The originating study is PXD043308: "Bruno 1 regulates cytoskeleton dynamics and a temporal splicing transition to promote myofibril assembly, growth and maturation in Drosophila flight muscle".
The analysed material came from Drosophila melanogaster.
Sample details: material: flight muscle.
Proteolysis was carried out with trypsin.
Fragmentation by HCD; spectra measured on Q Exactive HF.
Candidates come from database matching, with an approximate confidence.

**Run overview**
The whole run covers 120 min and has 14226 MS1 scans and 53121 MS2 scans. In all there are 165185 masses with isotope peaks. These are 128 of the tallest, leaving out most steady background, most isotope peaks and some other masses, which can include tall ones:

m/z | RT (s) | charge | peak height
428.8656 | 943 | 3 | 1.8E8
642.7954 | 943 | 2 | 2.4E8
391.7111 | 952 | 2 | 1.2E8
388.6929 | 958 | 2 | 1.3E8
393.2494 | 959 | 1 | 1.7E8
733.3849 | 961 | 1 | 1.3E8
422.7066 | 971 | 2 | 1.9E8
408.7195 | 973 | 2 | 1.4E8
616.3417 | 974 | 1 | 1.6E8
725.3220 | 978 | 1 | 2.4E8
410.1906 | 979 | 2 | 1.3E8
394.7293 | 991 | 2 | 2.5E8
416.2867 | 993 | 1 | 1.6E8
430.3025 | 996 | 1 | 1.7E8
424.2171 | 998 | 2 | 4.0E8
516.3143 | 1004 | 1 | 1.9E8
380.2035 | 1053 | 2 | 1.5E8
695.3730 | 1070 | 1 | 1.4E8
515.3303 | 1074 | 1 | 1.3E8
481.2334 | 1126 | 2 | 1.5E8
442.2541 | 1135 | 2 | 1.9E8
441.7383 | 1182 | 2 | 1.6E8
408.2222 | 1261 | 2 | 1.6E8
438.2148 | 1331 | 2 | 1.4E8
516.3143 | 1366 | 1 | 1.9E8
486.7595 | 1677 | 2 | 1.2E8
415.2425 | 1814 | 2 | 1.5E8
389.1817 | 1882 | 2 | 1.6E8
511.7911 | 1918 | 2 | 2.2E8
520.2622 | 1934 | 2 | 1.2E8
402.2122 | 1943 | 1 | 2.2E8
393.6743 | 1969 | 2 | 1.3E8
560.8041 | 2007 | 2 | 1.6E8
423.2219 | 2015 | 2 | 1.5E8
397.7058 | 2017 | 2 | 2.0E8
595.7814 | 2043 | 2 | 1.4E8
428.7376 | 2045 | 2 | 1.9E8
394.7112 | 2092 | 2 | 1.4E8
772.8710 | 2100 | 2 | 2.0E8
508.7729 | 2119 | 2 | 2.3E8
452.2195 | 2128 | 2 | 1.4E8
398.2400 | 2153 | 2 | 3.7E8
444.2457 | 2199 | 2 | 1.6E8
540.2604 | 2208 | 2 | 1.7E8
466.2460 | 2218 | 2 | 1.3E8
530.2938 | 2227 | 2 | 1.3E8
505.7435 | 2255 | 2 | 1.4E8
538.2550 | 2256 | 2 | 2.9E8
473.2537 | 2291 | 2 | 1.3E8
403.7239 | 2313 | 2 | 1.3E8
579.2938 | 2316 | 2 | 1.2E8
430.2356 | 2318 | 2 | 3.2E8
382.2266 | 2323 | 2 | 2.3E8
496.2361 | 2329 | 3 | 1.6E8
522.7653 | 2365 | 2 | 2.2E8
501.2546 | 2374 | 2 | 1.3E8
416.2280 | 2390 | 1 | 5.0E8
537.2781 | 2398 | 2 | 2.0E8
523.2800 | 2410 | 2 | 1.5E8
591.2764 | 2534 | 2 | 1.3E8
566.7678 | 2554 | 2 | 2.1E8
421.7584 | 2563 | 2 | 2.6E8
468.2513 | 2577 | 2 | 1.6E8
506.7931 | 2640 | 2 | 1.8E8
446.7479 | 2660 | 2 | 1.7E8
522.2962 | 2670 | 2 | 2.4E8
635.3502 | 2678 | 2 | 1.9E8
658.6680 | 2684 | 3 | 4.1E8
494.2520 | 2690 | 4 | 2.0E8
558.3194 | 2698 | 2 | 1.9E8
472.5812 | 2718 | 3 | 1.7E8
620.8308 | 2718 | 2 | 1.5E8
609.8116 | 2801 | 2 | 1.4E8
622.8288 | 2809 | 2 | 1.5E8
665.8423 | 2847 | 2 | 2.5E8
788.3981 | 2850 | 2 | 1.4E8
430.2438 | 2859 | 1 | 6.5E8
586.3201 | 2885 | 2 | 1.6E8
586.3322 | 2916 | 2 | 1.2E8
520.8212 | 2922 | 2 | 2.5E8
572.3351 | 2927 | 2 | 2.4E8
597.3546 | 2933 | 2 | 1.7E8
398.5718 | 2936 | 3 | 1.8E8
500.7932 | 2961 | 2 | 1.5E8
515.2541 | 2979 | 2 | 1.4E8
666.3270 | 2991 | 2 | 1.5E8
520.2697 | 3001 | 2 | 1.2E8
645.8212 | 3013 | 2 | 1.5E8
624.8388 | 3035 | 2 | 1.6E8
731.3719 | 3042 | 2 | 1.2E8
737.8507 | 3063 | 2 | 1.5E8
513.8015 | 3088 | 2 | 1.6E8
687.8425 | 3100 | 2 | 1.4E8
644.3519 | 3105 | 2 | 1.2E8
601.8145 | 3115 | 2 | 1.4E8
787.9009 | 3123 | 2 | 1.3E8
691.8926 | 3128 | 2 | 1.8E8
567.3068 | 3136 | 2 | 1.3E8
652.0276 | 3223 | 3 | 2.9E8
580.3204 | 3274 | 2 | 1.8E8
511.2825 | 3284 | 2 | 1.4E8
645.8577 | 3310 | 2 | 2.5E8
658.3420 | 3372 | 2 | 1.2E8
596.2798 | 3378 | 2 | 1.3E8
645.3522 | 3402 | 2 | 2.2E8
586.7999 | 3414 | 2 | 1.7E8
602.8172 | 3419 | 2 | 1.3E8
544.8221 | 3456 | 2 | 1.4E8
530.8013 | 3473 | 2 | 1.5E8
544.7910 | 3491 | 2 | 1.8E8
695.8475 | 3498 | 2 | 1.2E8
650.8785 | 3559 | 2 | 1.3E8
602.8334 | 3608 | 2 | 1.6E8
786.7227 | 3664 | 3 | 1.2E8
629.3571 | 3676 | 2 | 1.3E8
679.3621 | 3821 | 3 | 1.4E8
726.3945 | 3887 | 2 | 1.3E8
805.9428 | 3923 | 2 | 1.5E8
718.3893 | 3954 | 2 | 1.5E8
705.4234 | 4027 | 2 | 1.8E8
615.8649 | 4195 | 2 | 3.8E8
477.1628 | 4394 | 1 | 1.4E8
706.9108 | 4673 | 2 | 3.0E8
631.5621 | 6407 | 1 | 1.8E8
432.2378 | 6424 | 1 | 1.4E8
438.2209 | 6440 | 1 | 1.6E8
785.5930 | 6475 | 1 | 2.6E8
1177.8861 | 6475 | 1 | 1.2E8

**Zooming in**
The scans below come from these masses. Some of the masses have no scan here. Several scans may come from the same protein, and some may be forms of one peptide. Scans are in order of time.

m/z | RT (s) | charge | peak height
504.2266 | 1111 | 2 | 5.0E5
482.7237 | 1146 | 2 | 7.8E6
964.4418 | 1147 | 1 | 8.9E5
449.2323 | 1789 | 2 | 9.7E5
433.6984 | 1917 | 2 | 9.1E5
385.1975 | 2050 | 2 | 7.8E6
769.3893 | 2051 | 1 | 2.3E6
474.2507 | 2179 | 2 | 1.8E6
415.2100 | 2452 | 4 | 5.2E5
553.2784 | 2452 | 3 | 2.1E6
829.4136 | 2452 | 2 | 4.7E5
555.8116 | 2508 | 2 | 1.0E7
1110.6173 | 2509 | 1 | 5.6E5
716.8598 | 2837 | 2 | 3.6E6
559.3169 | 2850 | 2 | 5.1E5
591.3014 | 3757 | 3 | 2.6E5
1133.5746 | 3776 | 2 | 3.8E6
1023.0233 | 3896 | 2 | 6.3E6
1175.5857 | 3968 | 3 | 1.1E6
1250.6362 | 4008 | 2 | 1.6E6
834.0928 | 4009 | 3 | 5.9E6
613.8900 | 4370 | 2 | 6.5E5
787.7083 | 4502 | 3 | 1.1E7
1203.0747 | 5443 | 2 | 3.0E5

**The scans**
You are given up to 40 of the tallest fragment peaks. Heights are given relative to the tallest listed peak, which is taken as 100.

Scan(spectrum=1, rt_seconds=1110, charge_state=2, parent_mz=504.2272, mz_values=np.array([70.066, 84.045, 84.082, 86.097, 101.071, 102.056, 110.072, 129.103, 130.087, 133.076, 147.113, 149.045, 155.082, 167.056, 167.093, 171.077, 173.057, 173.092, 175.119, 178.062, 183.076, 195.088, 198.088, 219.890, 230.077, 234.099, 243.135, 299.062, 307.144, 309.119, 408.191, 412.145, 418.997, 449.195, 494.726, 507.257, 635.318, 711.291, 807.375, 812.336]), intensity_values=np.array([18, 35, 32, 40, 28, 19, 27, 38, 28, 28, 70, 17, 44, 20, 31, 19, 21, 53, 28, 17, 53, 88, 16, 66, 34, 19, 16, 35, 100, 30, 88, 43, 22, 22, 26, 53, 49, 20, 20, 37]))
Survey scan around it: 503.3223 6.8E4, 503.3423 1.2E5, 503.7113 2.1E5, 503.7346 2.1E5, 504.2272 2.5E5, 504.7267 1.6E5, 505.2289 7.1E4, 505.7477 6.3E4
Annotation: 147.113: y1; 307.144: y2; 408.191: y3; 507.257: y4; 635.318: y6; 129.103: y1-H2O; 130.087: y1-NH3; 183.076: b2-H2O; 412.145: b5-H2O; 102.056: a1; 173.092: a2; 230.077: internal-GDG; 84.045: imm E-H2O; 84.082: imm K-NH3
Leading candidate: EAGDGAVTC[+57.0215]K (confidence 0.99)
From: Filamin-A (cher, Q9VEN1)

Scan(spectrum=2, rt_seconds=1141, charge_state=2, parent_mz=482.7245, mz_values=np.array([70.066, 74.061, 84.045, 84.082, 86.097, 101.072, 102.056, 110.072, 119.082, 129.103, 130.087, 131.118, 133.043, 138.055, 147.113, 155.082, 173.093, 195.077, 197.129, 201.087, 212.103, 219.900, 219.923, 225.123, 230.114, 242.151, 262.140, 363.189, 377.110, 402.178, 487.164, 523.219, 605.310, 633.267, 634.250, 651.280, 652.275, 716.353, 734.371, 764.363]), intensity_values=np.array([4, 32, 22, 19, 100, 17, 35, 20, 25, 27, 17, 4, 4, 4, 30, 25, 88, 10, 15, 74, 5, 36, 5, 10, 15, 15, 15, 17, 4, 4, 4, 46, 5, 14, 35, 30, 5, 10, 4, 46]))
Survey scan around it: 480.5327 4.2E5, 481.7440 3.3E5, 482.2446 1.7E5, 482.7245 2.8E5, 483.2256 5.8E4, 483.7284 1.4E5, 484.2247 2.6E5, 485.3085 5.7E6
Annotation: 147.113: y1; 262.140: y2; 363.189: y3; 523.219: y4; 651.280: y5; 764.363: y6; 201.087: b2; 129.103: y1-H2O; 130.087: y1-NH3; 633.267: y5-H2O; 634.250: y5-NH3; 173.093: a2; 242.151: internal-IQ; 402.178: internal-IQC[+57.0215]; 74.061: imm T; 84.045: imm E-H2O; 84.082: imm K-NH3; 86.097: imm L/I; 101.072: imm Q; 102.056: imm E; 133.043: imm C(cam)
Leading candidate: AEIQC[+57.0215]TDK (confidence 0.99)
From: Filamin-A (cher, Q9VEN1)

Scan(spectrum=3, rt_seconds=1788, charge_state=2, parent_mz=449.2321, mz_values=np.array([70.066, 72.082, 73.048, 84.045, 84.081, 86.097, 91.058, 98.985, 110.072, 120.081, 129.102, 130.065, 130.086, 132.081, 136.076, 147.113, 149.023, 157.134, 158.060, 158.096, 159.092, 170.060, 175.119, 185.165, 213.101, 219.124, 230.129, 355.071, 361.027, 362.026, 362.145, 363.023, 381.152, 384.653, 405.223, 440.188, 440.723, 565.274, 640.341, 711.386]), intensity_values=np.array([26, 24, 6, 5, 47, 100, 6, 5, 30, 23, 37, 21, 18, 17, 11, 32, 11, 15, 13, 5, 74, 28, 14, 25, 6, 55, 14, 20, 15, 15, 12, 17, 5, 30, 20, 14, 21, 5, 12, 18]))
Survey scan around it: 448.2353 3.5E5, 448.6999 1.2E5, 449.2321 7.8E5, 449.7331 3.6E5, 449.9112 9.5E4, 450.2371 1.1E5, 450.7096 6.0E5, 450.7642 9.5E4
Annotation: 147.113: y1; 640.341: y5; 711.386: y6; 129.102: y1-H2O; 130.086: y1-NH3; 230.129: a2; 440.723: precursor-NH3++; 381.152: internal-NEH; 84.045: imm E-H2O; 84.081: imm K-NH3; 86.097: imm L/I; 110.072: imm H; 159.092: imm W
Leading candidate: WANEHLK (confidence 0.65) or anything else (confidence 0.35)
From: Filamin-A (cher, Q9VEN1), if the peptide is right

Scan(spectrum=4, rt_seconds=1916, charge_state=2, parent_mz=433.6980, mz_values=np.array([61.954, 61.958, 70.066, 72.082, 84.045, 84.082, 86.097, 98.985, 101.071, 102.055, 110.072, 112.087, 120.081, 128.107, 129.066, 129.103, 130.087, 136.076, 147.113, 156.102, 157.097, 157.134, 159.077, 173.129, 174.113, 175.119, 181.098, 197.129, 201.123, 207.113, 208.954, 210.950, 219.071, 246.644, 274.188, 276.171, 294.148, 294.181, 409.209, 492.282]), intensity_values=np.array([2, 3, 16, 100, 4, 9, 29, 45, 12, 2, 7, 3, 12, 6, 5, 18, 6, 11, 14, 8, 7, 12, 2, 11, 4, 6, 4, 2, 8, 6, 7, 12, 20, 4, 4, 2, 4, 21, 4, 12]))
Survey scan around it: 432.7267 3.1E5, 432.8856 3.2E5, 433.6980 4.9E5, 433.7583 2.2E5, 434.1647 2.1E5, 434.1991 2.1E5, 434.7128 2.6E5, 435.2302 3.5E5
Annotation: 147.113: y1; 294.181: y2; 409.209: y3; 157.097: b2; 130.087: y1-NH3; 276.171: y2-H2O; 129.103: a2; 72.082: imm V; 84.082: imm K-NH3; 120.081: imm F
Leading candidate: VGDDADFK (confidence 0.99)
From: Filamin-A (cher, Q9VEN1)

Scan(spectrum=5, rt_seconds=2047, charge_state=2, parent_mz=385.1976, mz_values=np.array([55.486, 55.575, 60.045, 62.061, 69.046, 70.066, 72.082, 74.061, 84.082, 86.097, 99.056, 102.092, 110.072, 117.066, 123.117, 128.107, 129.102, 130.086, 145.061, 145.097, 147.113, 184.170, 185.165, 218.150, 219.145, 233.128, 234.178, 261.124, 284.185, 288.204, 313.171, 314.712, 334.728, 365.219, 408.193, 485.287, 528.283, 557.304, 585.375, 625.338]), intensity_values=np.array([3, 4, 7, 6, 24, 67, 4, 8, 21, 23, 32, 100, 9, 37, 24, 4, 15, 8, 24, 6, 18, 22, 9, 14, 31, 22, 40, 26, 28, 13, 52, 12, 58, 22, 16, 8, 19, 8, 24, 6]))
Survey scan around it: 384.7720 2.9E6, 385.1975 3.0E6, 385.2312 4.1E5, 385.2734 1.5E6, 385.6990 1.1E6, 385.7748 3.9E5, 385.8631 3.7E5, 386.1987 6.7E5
Annotation: 147.113: y1; 218.150: y2; 365.219: y3; 528.283: y4; 625.338: y5; 313.171: y5++; 145.061: b2; 129.102: y1-H2O; 130.086: y1-NH3; 117.066: a2; 408.193: internal-PYF; 60.045: imm S; 70.066: imm P; 84.082: imm K-NH3
Leading candidate: GSPYFAK (confidence 0.99)
From: Filamin-A (cher, Q9VEN1)

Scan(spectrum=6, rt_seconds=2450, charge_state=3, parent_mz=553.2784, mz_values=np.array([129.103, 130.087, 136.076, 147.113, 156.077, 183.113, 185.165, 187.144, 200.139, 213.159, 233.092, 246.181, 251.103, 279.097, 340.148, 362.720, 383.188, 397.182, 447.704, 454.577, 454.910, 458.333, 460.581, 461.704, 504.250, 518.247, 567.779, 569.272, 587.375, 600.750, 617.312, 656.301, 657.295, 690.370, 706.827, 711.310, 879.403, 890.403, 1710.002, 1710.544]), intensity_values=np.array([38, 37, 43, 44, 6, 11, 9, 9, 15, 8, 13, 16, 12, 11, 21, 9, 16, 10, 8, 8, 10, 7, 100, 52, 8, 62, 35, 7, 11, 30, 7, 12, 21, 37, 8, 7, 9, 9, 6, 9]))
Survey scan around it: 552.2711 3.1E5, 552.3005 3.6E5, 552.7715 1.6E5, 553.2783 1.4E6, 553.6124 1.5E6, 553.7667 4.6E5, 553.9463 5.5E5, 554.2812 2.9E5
Annotation: 147.113: y1; 246.181: y2; 458.333: y4; 587.375: y5; 362.720: y6++; 690.370: y12++; 460.581: y12+++; 279.097: b2; 600.750: b10++; 657.295: b11++; 706.827: b12++; 129.103: y1-H2O; 130.087: y1-NH3; 251.103: a2; 569.272: internal-PREEG; 656.301: internal-PREEGS; 136.076: imm Y
Leading candidate: YDPREEGSHELVVK (confidence 0.99)
From: Filamin-A (cher, Q9VEN1)

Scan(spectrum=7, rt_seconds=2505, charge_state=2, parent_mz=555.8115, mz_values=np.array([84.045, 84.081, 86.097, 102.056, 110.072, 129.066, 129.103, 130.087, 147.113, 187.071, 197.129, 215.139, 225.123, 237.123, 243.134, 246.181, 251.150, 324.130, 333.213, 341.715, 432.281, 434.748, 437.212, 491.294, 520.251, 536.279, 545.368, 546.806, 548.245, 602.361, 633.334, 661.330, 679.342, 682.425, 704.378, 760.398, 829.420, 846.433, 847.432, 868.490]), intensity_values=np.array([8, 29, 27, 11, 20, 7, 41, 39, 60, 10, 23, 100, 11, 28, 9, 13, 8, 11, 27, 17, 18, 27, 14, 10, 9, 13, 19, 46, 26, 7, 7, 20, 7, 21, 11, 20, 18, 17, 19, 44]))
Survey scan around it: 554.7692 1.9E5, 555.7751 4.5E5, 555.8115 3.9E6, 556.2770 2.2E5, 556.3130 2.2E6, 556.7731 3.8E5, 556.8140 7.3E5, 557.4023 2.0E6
Annotation: 147.113: y1; 246.181: y2; 333.213: y3; 432.281: y4; 545.368: y5; 682.425: y6; 341.715: y6++; 868.490: y8; 434.748: y8++; 491.294: y9++; 243.134: b2; 679.342: b6; 129.103: y1-H2O; 130.087: y1-NH3; 225.123: b2-H2O; 548.245: b5-H2O; 661.330: b6-H2O; 760.398: b7-H2O; 847.432: b8-H2O; 102.056: a1; 215.139: a2; 546.806: precursor-H2O++; 187.071: internal-GE; 251.150: internal-HL; 324.130: internal-GEH; 437.212: internal-IGEH; 84.045: imm E-H2O; 84.081: imm K-NH3; 86.097: imm L/I; 110.072: imm H
Leading candidate: EIGEHLVSVK (confidence 0.99)
From: Filamin-A (cher, Q9VEN1)

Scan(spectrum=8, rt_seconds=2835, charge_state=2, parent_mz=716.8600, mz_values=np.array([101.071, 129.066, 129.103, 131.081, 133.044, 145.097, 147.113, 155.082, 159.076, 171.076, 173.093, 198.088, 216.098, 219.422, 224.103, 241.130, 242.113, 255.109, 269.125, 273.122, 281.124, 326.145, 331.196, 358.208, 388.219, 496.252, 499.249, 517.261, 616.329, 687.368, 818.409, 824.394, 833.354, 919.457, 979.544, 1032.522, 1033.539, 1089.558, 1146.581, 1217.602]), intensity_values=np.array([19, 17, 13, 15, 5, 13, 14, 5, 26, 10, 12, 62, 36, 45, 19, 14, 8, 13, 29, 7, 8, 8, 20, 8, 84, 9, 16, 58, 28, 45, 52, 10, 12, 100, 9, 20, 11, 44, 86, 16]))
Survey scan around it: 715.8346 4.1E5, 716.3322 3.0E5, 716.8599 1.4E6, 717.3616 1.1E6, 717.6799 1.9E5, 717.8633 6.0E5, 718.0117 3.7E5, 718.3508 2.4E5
Annotation: 147.113: y1; 331.196: y3; 388.219: y4; 517.261: y5; 616.329: y6; 687.368: y7; 818.409: y8; 919.457: y9; 1089.558: y11; 1146.581: y12; 129.066: b2; 216.098: b3; 129.103: y1-H2O; 499.249: y5-H2O; 198.088: b3-H2O; 269.125: b4-H2O; 326.145: b5-H2O; 496.252: b7-H2O; 101.071: a2; 131.081: internal-AS-CO; 155.082: internal-GP; 159.076: internal-AS; 224.103: internal-GPS-H2O; 242.113: internal-GPS
Leading candidate: GASAGGLTMAVEGPSK (confidence 0.99)
From: Filamin-A (cher, Q9VEN1)

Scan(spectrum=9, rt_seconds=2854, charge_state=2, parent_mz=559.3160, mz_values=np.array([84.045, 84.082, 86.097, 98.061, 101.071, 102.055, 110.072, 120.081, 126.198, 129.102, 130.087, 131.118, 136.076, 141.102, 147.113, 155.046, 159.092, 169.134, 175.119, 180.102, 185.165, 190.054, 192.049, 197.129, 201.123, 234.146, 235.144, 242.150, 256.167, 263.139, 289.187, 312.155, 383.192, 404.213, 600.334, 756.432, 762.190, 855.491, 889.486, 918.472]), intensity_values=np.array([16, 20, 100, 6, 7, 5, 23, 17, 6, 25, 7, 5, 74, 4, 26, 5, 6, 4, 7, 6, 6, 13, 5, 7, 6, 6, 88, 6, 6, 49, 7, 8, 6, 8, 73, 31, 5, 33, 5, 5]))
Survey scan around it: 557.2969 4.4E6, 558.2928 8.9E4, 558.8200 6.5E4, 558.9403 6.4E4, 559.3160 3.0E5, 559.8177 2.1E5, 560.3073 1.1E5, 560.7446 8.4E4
Annotation: 147.113: y1; 289.187: y3; 404.213: y4; 600.334: y6; 855.491: y9; 263.139: b2; 129.102: y1-H2O; 130.087: y1-NH3; 201.123: y2-NH3; 235.144: a2; 169.134: internal-VP-CO; 197.129: internal-VP; 256.167: internal-VGV; 312.155: internal-PVD; 383.192: internal-PVDA; 84.082: imm K-NH3; 136.076: imm Y
Leading candidate: VYVGVPVDAAK (confidence 0.99)
From: Filamin-A (cher, Q9VEN1)

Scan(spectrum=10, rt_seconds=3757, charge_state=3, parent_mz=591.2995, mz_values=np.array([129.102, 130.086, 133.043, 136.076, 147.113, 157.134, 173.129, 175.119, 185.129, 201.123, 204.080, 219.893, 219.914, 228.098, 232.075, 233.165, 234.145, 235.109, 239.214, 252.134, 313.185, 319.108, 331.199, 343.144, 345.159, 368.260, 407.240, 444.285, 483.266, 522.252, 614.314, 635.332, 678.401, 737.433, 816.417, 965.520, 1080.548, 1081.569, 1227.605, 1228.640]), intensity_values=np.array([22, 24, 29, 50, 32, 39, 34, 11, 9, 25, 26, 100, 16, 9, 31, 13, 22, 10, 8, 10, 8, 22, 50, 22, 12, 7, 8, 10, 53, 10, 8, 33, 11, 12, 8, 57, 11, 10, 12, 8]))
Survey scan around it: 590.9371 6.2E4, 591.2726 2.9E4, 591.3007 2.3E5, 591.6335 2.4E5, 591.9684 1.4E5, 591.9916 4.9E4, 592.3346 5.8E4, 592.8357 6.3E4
Annotation: 147.113: y1; 234.145: y2; 331.199: y3; 444.285: y4; 737.433: y7; 965.520: y9; 483.266: y9++; 1080.548: y10; 614.314: y11++; 201.123: b2; 129.102: y1-H2O; 130.086: y1-NH3; 313.185: y3-H2O; 343.144: b3-H2O; 173.129: a2; 157.134: internal-AI-CO; 185.129: internal-AI; 204.080: internal-C[+57.0215]A-CO; 232.075: internal-C[+57.0215]A; 319.108: internal-SC[+57.0215]A; 345.159: internal-C[+57.0215]AI; 407.240: internal-GHVL; 522.252: internal-PMGHV; 635.332: internal-PMGHVL; 133.043: imm C(cam)
Leading candidate: LSC[+57.0215]AIFDPMGHVLPSK (confidence 0.99)
From: Filamin-A (cher, Q9VEN1)

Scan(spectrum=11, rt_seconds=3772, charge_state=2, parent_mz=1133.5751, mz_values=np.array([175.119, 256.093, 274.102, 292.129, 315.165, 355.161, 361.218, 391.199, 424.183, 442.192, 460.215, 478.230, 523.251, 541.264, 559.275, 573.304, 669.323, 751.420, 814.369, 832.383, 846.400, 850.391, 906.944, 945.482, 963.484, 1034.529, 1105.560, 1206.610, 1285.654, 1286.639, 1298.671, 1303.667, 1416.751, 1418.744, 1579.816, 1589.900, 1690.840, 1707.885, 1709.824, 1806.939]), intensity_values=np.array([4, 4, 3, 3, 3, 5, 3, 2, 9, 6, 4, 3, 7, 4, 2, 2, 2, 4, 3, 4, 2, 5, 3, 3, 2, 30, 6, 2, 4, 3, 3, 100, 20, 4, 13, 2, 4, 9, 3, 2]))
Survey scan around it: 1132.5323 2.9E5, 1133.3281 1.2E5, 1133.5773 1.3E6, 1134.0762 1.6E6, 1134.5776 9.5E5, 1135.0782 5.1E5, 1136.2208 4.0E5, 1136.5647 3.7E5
Annotation: 175.119: y1; 361.218: y3; 751.420: y6; 1034.529: y9; 1105.560: y10; 1206.610: y11; 1303.667: y12; 1416.751: y13; 1579.816: y14; 1707.885: y15; 1806.939: y16; 274.102: b3; 559.275: b6; 850.391: b8; 963.484: b9; 1285.654: y12-H2O; 1286.639: y12-NH3; 1690.840: y15-NH3; 256.093: b3-H2O; 355.161: b4-H2O; 442.192: b5-H2O; 541.264: b6-H2O; 669.323: b7-H2O; 832.383: b8-H2O; 945.482: b9-H2O; 292.129: internal-QY; 315.165: internal-SVQ; 391.199: internal-VQY; 478.230: internal-SVQY
Leading candidate: DGTVSVQYLPTAPGEYQVSVR (confidence 0.99)
From: Filamin-A (cher, Q9VEN1)

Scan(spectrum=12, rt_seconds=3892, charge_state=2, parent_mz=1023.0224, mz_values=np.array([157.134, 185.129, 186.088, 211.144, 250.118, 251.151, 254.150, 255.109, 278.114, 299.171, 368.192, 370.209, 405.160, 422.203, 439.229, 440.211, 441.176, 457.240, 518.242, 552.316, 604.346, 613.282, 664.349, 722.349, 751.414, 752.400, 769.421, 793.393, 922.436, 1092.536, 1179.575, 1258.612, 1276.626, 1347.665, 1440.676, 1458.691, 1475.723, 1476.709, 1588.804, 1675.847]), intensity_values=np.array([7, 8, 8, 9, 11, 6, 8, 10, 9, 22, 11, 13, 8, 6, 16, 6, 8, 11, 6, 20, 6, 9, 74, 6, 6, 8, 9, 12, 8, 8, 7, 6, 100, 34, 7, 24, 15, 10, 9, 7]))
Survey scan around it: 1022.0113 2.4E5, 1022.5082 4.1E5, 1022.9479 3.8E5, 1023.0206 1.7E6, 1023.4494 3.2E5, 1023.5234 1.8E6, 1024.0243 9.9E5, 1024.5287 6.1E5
Annotation: 664.349: y5; 793.393: y6; 922.436: y7; 1092.536: y9; 1179.575: y10; 1276.626: y11; 1347.665: y12; 1475.723: y13; 1588.804: y14; 1675.847: y15; 185.129: b2; 299.171: b3; 370.209: b4; 457.240: b5; 769.421: b8; 1258.612: y11-H2O; 1458.691: y13-NH3; 439.229: b5-H2O; 440.211: b5-NH3; 552.316: b6-H2O; 751.414: b8-H2O; 752.400: b8-NH3; 157.134: a2; 186.088: internal-NA; 405.160: internal-PC[+57.0215]F; 518.242: internal-PC[+57.0215]FL; 613.282: internal-PSGLEE
Leading candidate: ALNASIQAPSGLEEPC[+57.0215]FLK (confidence 0.99)
From: Filamin-A (cher, Q9VEN1)

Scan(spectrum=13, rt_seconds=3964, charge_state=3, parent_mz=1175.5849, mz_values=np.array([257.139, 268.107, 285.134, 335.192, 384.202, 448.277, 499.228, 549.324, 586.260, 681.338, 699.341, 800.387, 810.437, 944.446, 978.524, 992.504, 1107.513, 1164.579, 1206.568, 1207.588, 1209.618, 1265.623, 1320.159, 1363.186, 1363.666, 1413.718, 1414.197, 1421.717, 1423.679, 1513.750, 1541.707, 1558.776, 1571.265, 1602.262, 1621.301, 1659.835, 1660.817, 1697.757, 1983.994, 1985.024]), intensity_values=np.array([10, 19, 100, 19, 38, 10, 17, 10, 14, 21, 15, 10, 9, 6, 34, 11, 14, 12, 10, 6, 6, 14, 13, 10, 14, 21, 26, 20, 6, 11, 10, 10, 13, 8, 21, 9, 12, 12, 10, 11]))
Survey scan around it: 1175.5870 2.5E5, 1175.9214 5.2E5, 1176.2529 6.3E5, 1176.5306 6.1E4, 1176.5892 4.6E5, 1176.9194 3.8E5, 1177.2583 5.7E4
Annotation: 335.192: y3; 448.277: y4; 549.324: y5; 810.437: y7; 978.524: y9; 1164.579: y11; 1265.623: y12; 1421.717: y14; 1558.776: y15; 1659.835: y16; 1983.994: y20; 992.504: y20++; 1209.618: y24++; 1363.186: y27++; 1413.718: y28++; 1513.750: y30++; 1571.265: y31++; 285.134: b2; 384.202: b3; 499.228: b4; 586.260: b5; 699.341: b6; 800.387: b7; 944.446: b9; 1107.513: b10; 1206.568: b11; 1541.707: b14; 681.338: b6-H2O; 257.139: a2
Leading candidate: FHVDSITSGYVTAYGPGLTHGVTGEPANFTISTK (confidence 0.99)
From: Filamin-A (cher, Q9VEN1)

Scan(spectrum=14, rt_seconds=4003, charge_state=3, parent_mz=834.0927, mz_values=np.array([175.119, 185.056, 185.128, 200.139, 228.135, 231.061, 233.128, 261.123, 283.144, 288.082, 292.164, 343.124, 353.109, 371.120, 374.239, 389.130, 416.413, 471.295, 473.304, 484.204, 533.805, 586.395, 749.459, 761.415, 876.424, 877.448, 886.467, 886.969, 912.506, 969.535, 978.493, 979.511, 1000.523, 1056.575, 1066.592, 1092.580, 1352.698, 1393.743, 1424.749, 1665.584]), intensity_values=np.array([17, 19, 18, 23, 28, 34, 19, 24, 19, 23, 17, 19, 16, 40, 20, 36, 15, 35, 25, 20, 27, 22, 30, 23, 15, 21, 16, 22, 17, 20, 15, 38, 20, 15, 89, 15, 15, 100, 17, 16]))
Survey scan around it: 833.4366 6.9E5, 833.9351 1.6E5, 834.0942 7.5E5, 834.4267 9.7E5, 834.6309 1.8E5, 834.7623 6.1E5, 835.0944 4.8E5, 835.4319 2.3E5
Annotation: 374.239: y3; 473.304: y4; 586.395: y5; 749.459: y6; 912.506: y7; 969.535: y8; 1066.592: y9; 533.805: y9++; 1393.743: y12; 761.415: y13++; 886.467: y15++; 1056.575: y18++; 231.061: b2; 288.082: b3; 389.130: b4; 876.424: b16++; 877.448: y15-H2O++; 371.120: b4-H2O; 484.204: b5-H2O; 200.139: internal-LN-CO; 228.135: internal-LN; 292.164: internal-YK; 886.969: y15++ isotope
Leading candidate: DDGTLNISYKPTEPGYYIVNLK (confidence 0.99)
From: Filamin-A (cher, Q9VEN1)

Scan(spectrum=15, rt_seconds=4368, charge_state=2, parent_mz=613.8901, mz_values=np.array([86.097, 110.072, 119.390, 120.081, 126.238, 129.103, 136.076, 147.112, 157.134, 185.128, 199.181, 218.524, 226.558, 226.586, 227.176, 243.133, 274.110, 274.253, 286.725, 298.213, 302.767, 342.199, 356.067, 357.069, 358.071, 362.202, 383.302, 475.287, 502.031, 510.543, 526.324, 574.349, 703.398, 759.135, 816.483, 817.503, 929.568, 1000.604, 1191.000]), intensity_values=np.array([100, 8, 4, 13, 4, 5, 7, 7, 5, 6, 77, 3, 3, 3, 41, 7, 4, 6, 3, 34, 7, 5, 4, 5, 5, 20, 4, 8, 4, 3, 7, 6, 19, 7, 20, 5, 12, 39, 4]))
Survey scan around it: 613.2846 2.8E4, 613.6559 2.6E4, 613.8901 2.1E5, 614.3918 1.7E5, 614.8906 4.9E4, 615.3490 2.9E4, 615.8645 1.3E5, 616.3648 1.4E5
Annotation: 147.112: y1; 362.202: y3; 475.287: y4; 574.349: y5; 703.398: y6; 816.483: y7; 929.568: y8; 1000.604: y9; 227.176: b2; 298.213: b3; 129.103: y1-H2O; 199.181: a2; 157.134: internal-IA-CO; 185.128: internal-IA; 243.133: internal-IE; 342.199: internal-IEV; 86.097: imm L/I
Leading candidate: LIALIEVLSQK (confidence 0.99)
From: Filamin-A (cher, Q9VEN1)

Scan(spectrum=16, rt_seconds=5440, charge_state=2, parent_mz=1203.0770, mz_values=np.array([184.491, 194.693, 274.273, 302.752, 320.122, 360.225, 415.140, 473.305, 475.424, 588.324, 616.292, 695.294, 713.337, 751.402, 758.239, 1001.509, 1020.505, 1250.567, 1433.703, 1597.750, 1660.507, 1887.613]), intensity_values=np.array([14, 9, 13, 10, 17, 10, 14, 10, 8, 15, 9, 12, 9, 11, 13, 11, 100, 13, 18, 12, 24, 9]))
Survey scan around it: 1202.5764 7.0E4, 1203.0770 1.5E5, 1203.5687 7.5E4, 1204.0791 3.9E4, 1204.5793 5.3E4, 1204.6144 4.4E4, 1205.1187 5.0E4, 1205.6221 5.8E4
Annotation: 360.225: y3; 473.305: y4; 588.324: y5; 751.402: y6; 1020.505: y9; 1433.703: y13; 320.122: b3; 695.294: b6; 616.292: y11-H2O++
Leading candidate: DGFFDILYALNDPGDYDINVK selected as M+1 (confidence 0.85) or DGFFDILYALN[+0.9840]DPGDYDINVK (confidence 0.05)
From: Filamin-A (cher, Q9VEN1)

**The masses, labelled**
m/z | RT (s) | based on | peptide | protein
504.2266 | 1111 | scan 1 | EAGDGAVTC[+57.0215]K | cher
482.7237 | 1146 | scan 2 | AEIQC[+57.0215]TDK | cher
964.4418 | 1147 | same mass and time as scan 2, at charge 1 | AEIQC[+57.0215]TDK | cher
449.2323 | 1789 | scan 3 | WANEHLK (uncertain) | cher, if the peptide is right
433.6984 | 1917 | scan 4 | VGDDADFK | cher
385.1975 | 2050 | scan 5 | GSPYFAK | cher
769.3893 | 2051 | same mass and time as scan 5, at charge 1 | GSPYFAK | cher
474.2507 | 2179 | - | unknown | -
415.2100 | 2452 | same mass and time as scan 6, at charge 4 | YDPREEGSHELVVK | cher
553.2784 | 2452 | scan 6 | YDPREEGSHELVVK | cher
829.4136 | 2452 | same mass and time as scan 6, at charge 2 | YDPREEGSHELVVK | cher
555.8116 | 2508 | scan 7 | EIGEHLVSVK | cher
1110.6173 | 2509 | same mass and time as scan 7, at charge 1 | EIGEHLVSVK | cher
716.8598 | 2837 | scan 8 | GASAGGLTMAVEGPSK | cher
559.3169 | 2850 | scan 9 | VYVGVPVDAAK | cher
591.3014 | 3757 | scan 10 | LSC[+57.0215]AIFDPMGHVLPSK | cher
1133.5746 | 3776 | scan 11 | DGTVSVQYLPTAPGEYQVSVR | cher
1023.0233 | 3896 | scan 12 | ALNASIQAPSGLEEPC[+57.0215]FLK | cher
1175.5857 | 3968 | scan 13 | FHVDSITSGYVTAYGPGLTHGVTGEPANFTISTK | cher
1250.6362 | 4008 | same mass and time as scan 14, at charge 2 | DDGTLNISYKPTEPGYYIVNLK | cher
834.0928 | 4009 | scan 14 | DDGTLNISYKPTEPGYYIVNLK | cher
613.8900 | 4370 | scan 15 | LIALIEVLSQK | cher
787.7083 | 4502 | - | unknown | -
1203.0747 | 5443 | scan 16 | DGFFDILYALNDPGDYDINVK selected as M+1 | cher

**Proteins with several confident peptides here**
- Scans 1, 2, 4, 5, 6, 7, 8, 9, 10, 11, 12, 13, 14, 15 and 16: 15 peptides of Filamin-A (cher, Q9VEN1). These scans cover residues 49-59, 470-477, 732-742, 872-887, 1250-1259, 1277-1297, 1395-1408, 1421-1470, 1480-1500, 1508-1514, 1546-1564, 1579-1588 and 1654-1683 of its 2210 residues. Scan 3 may belong here too.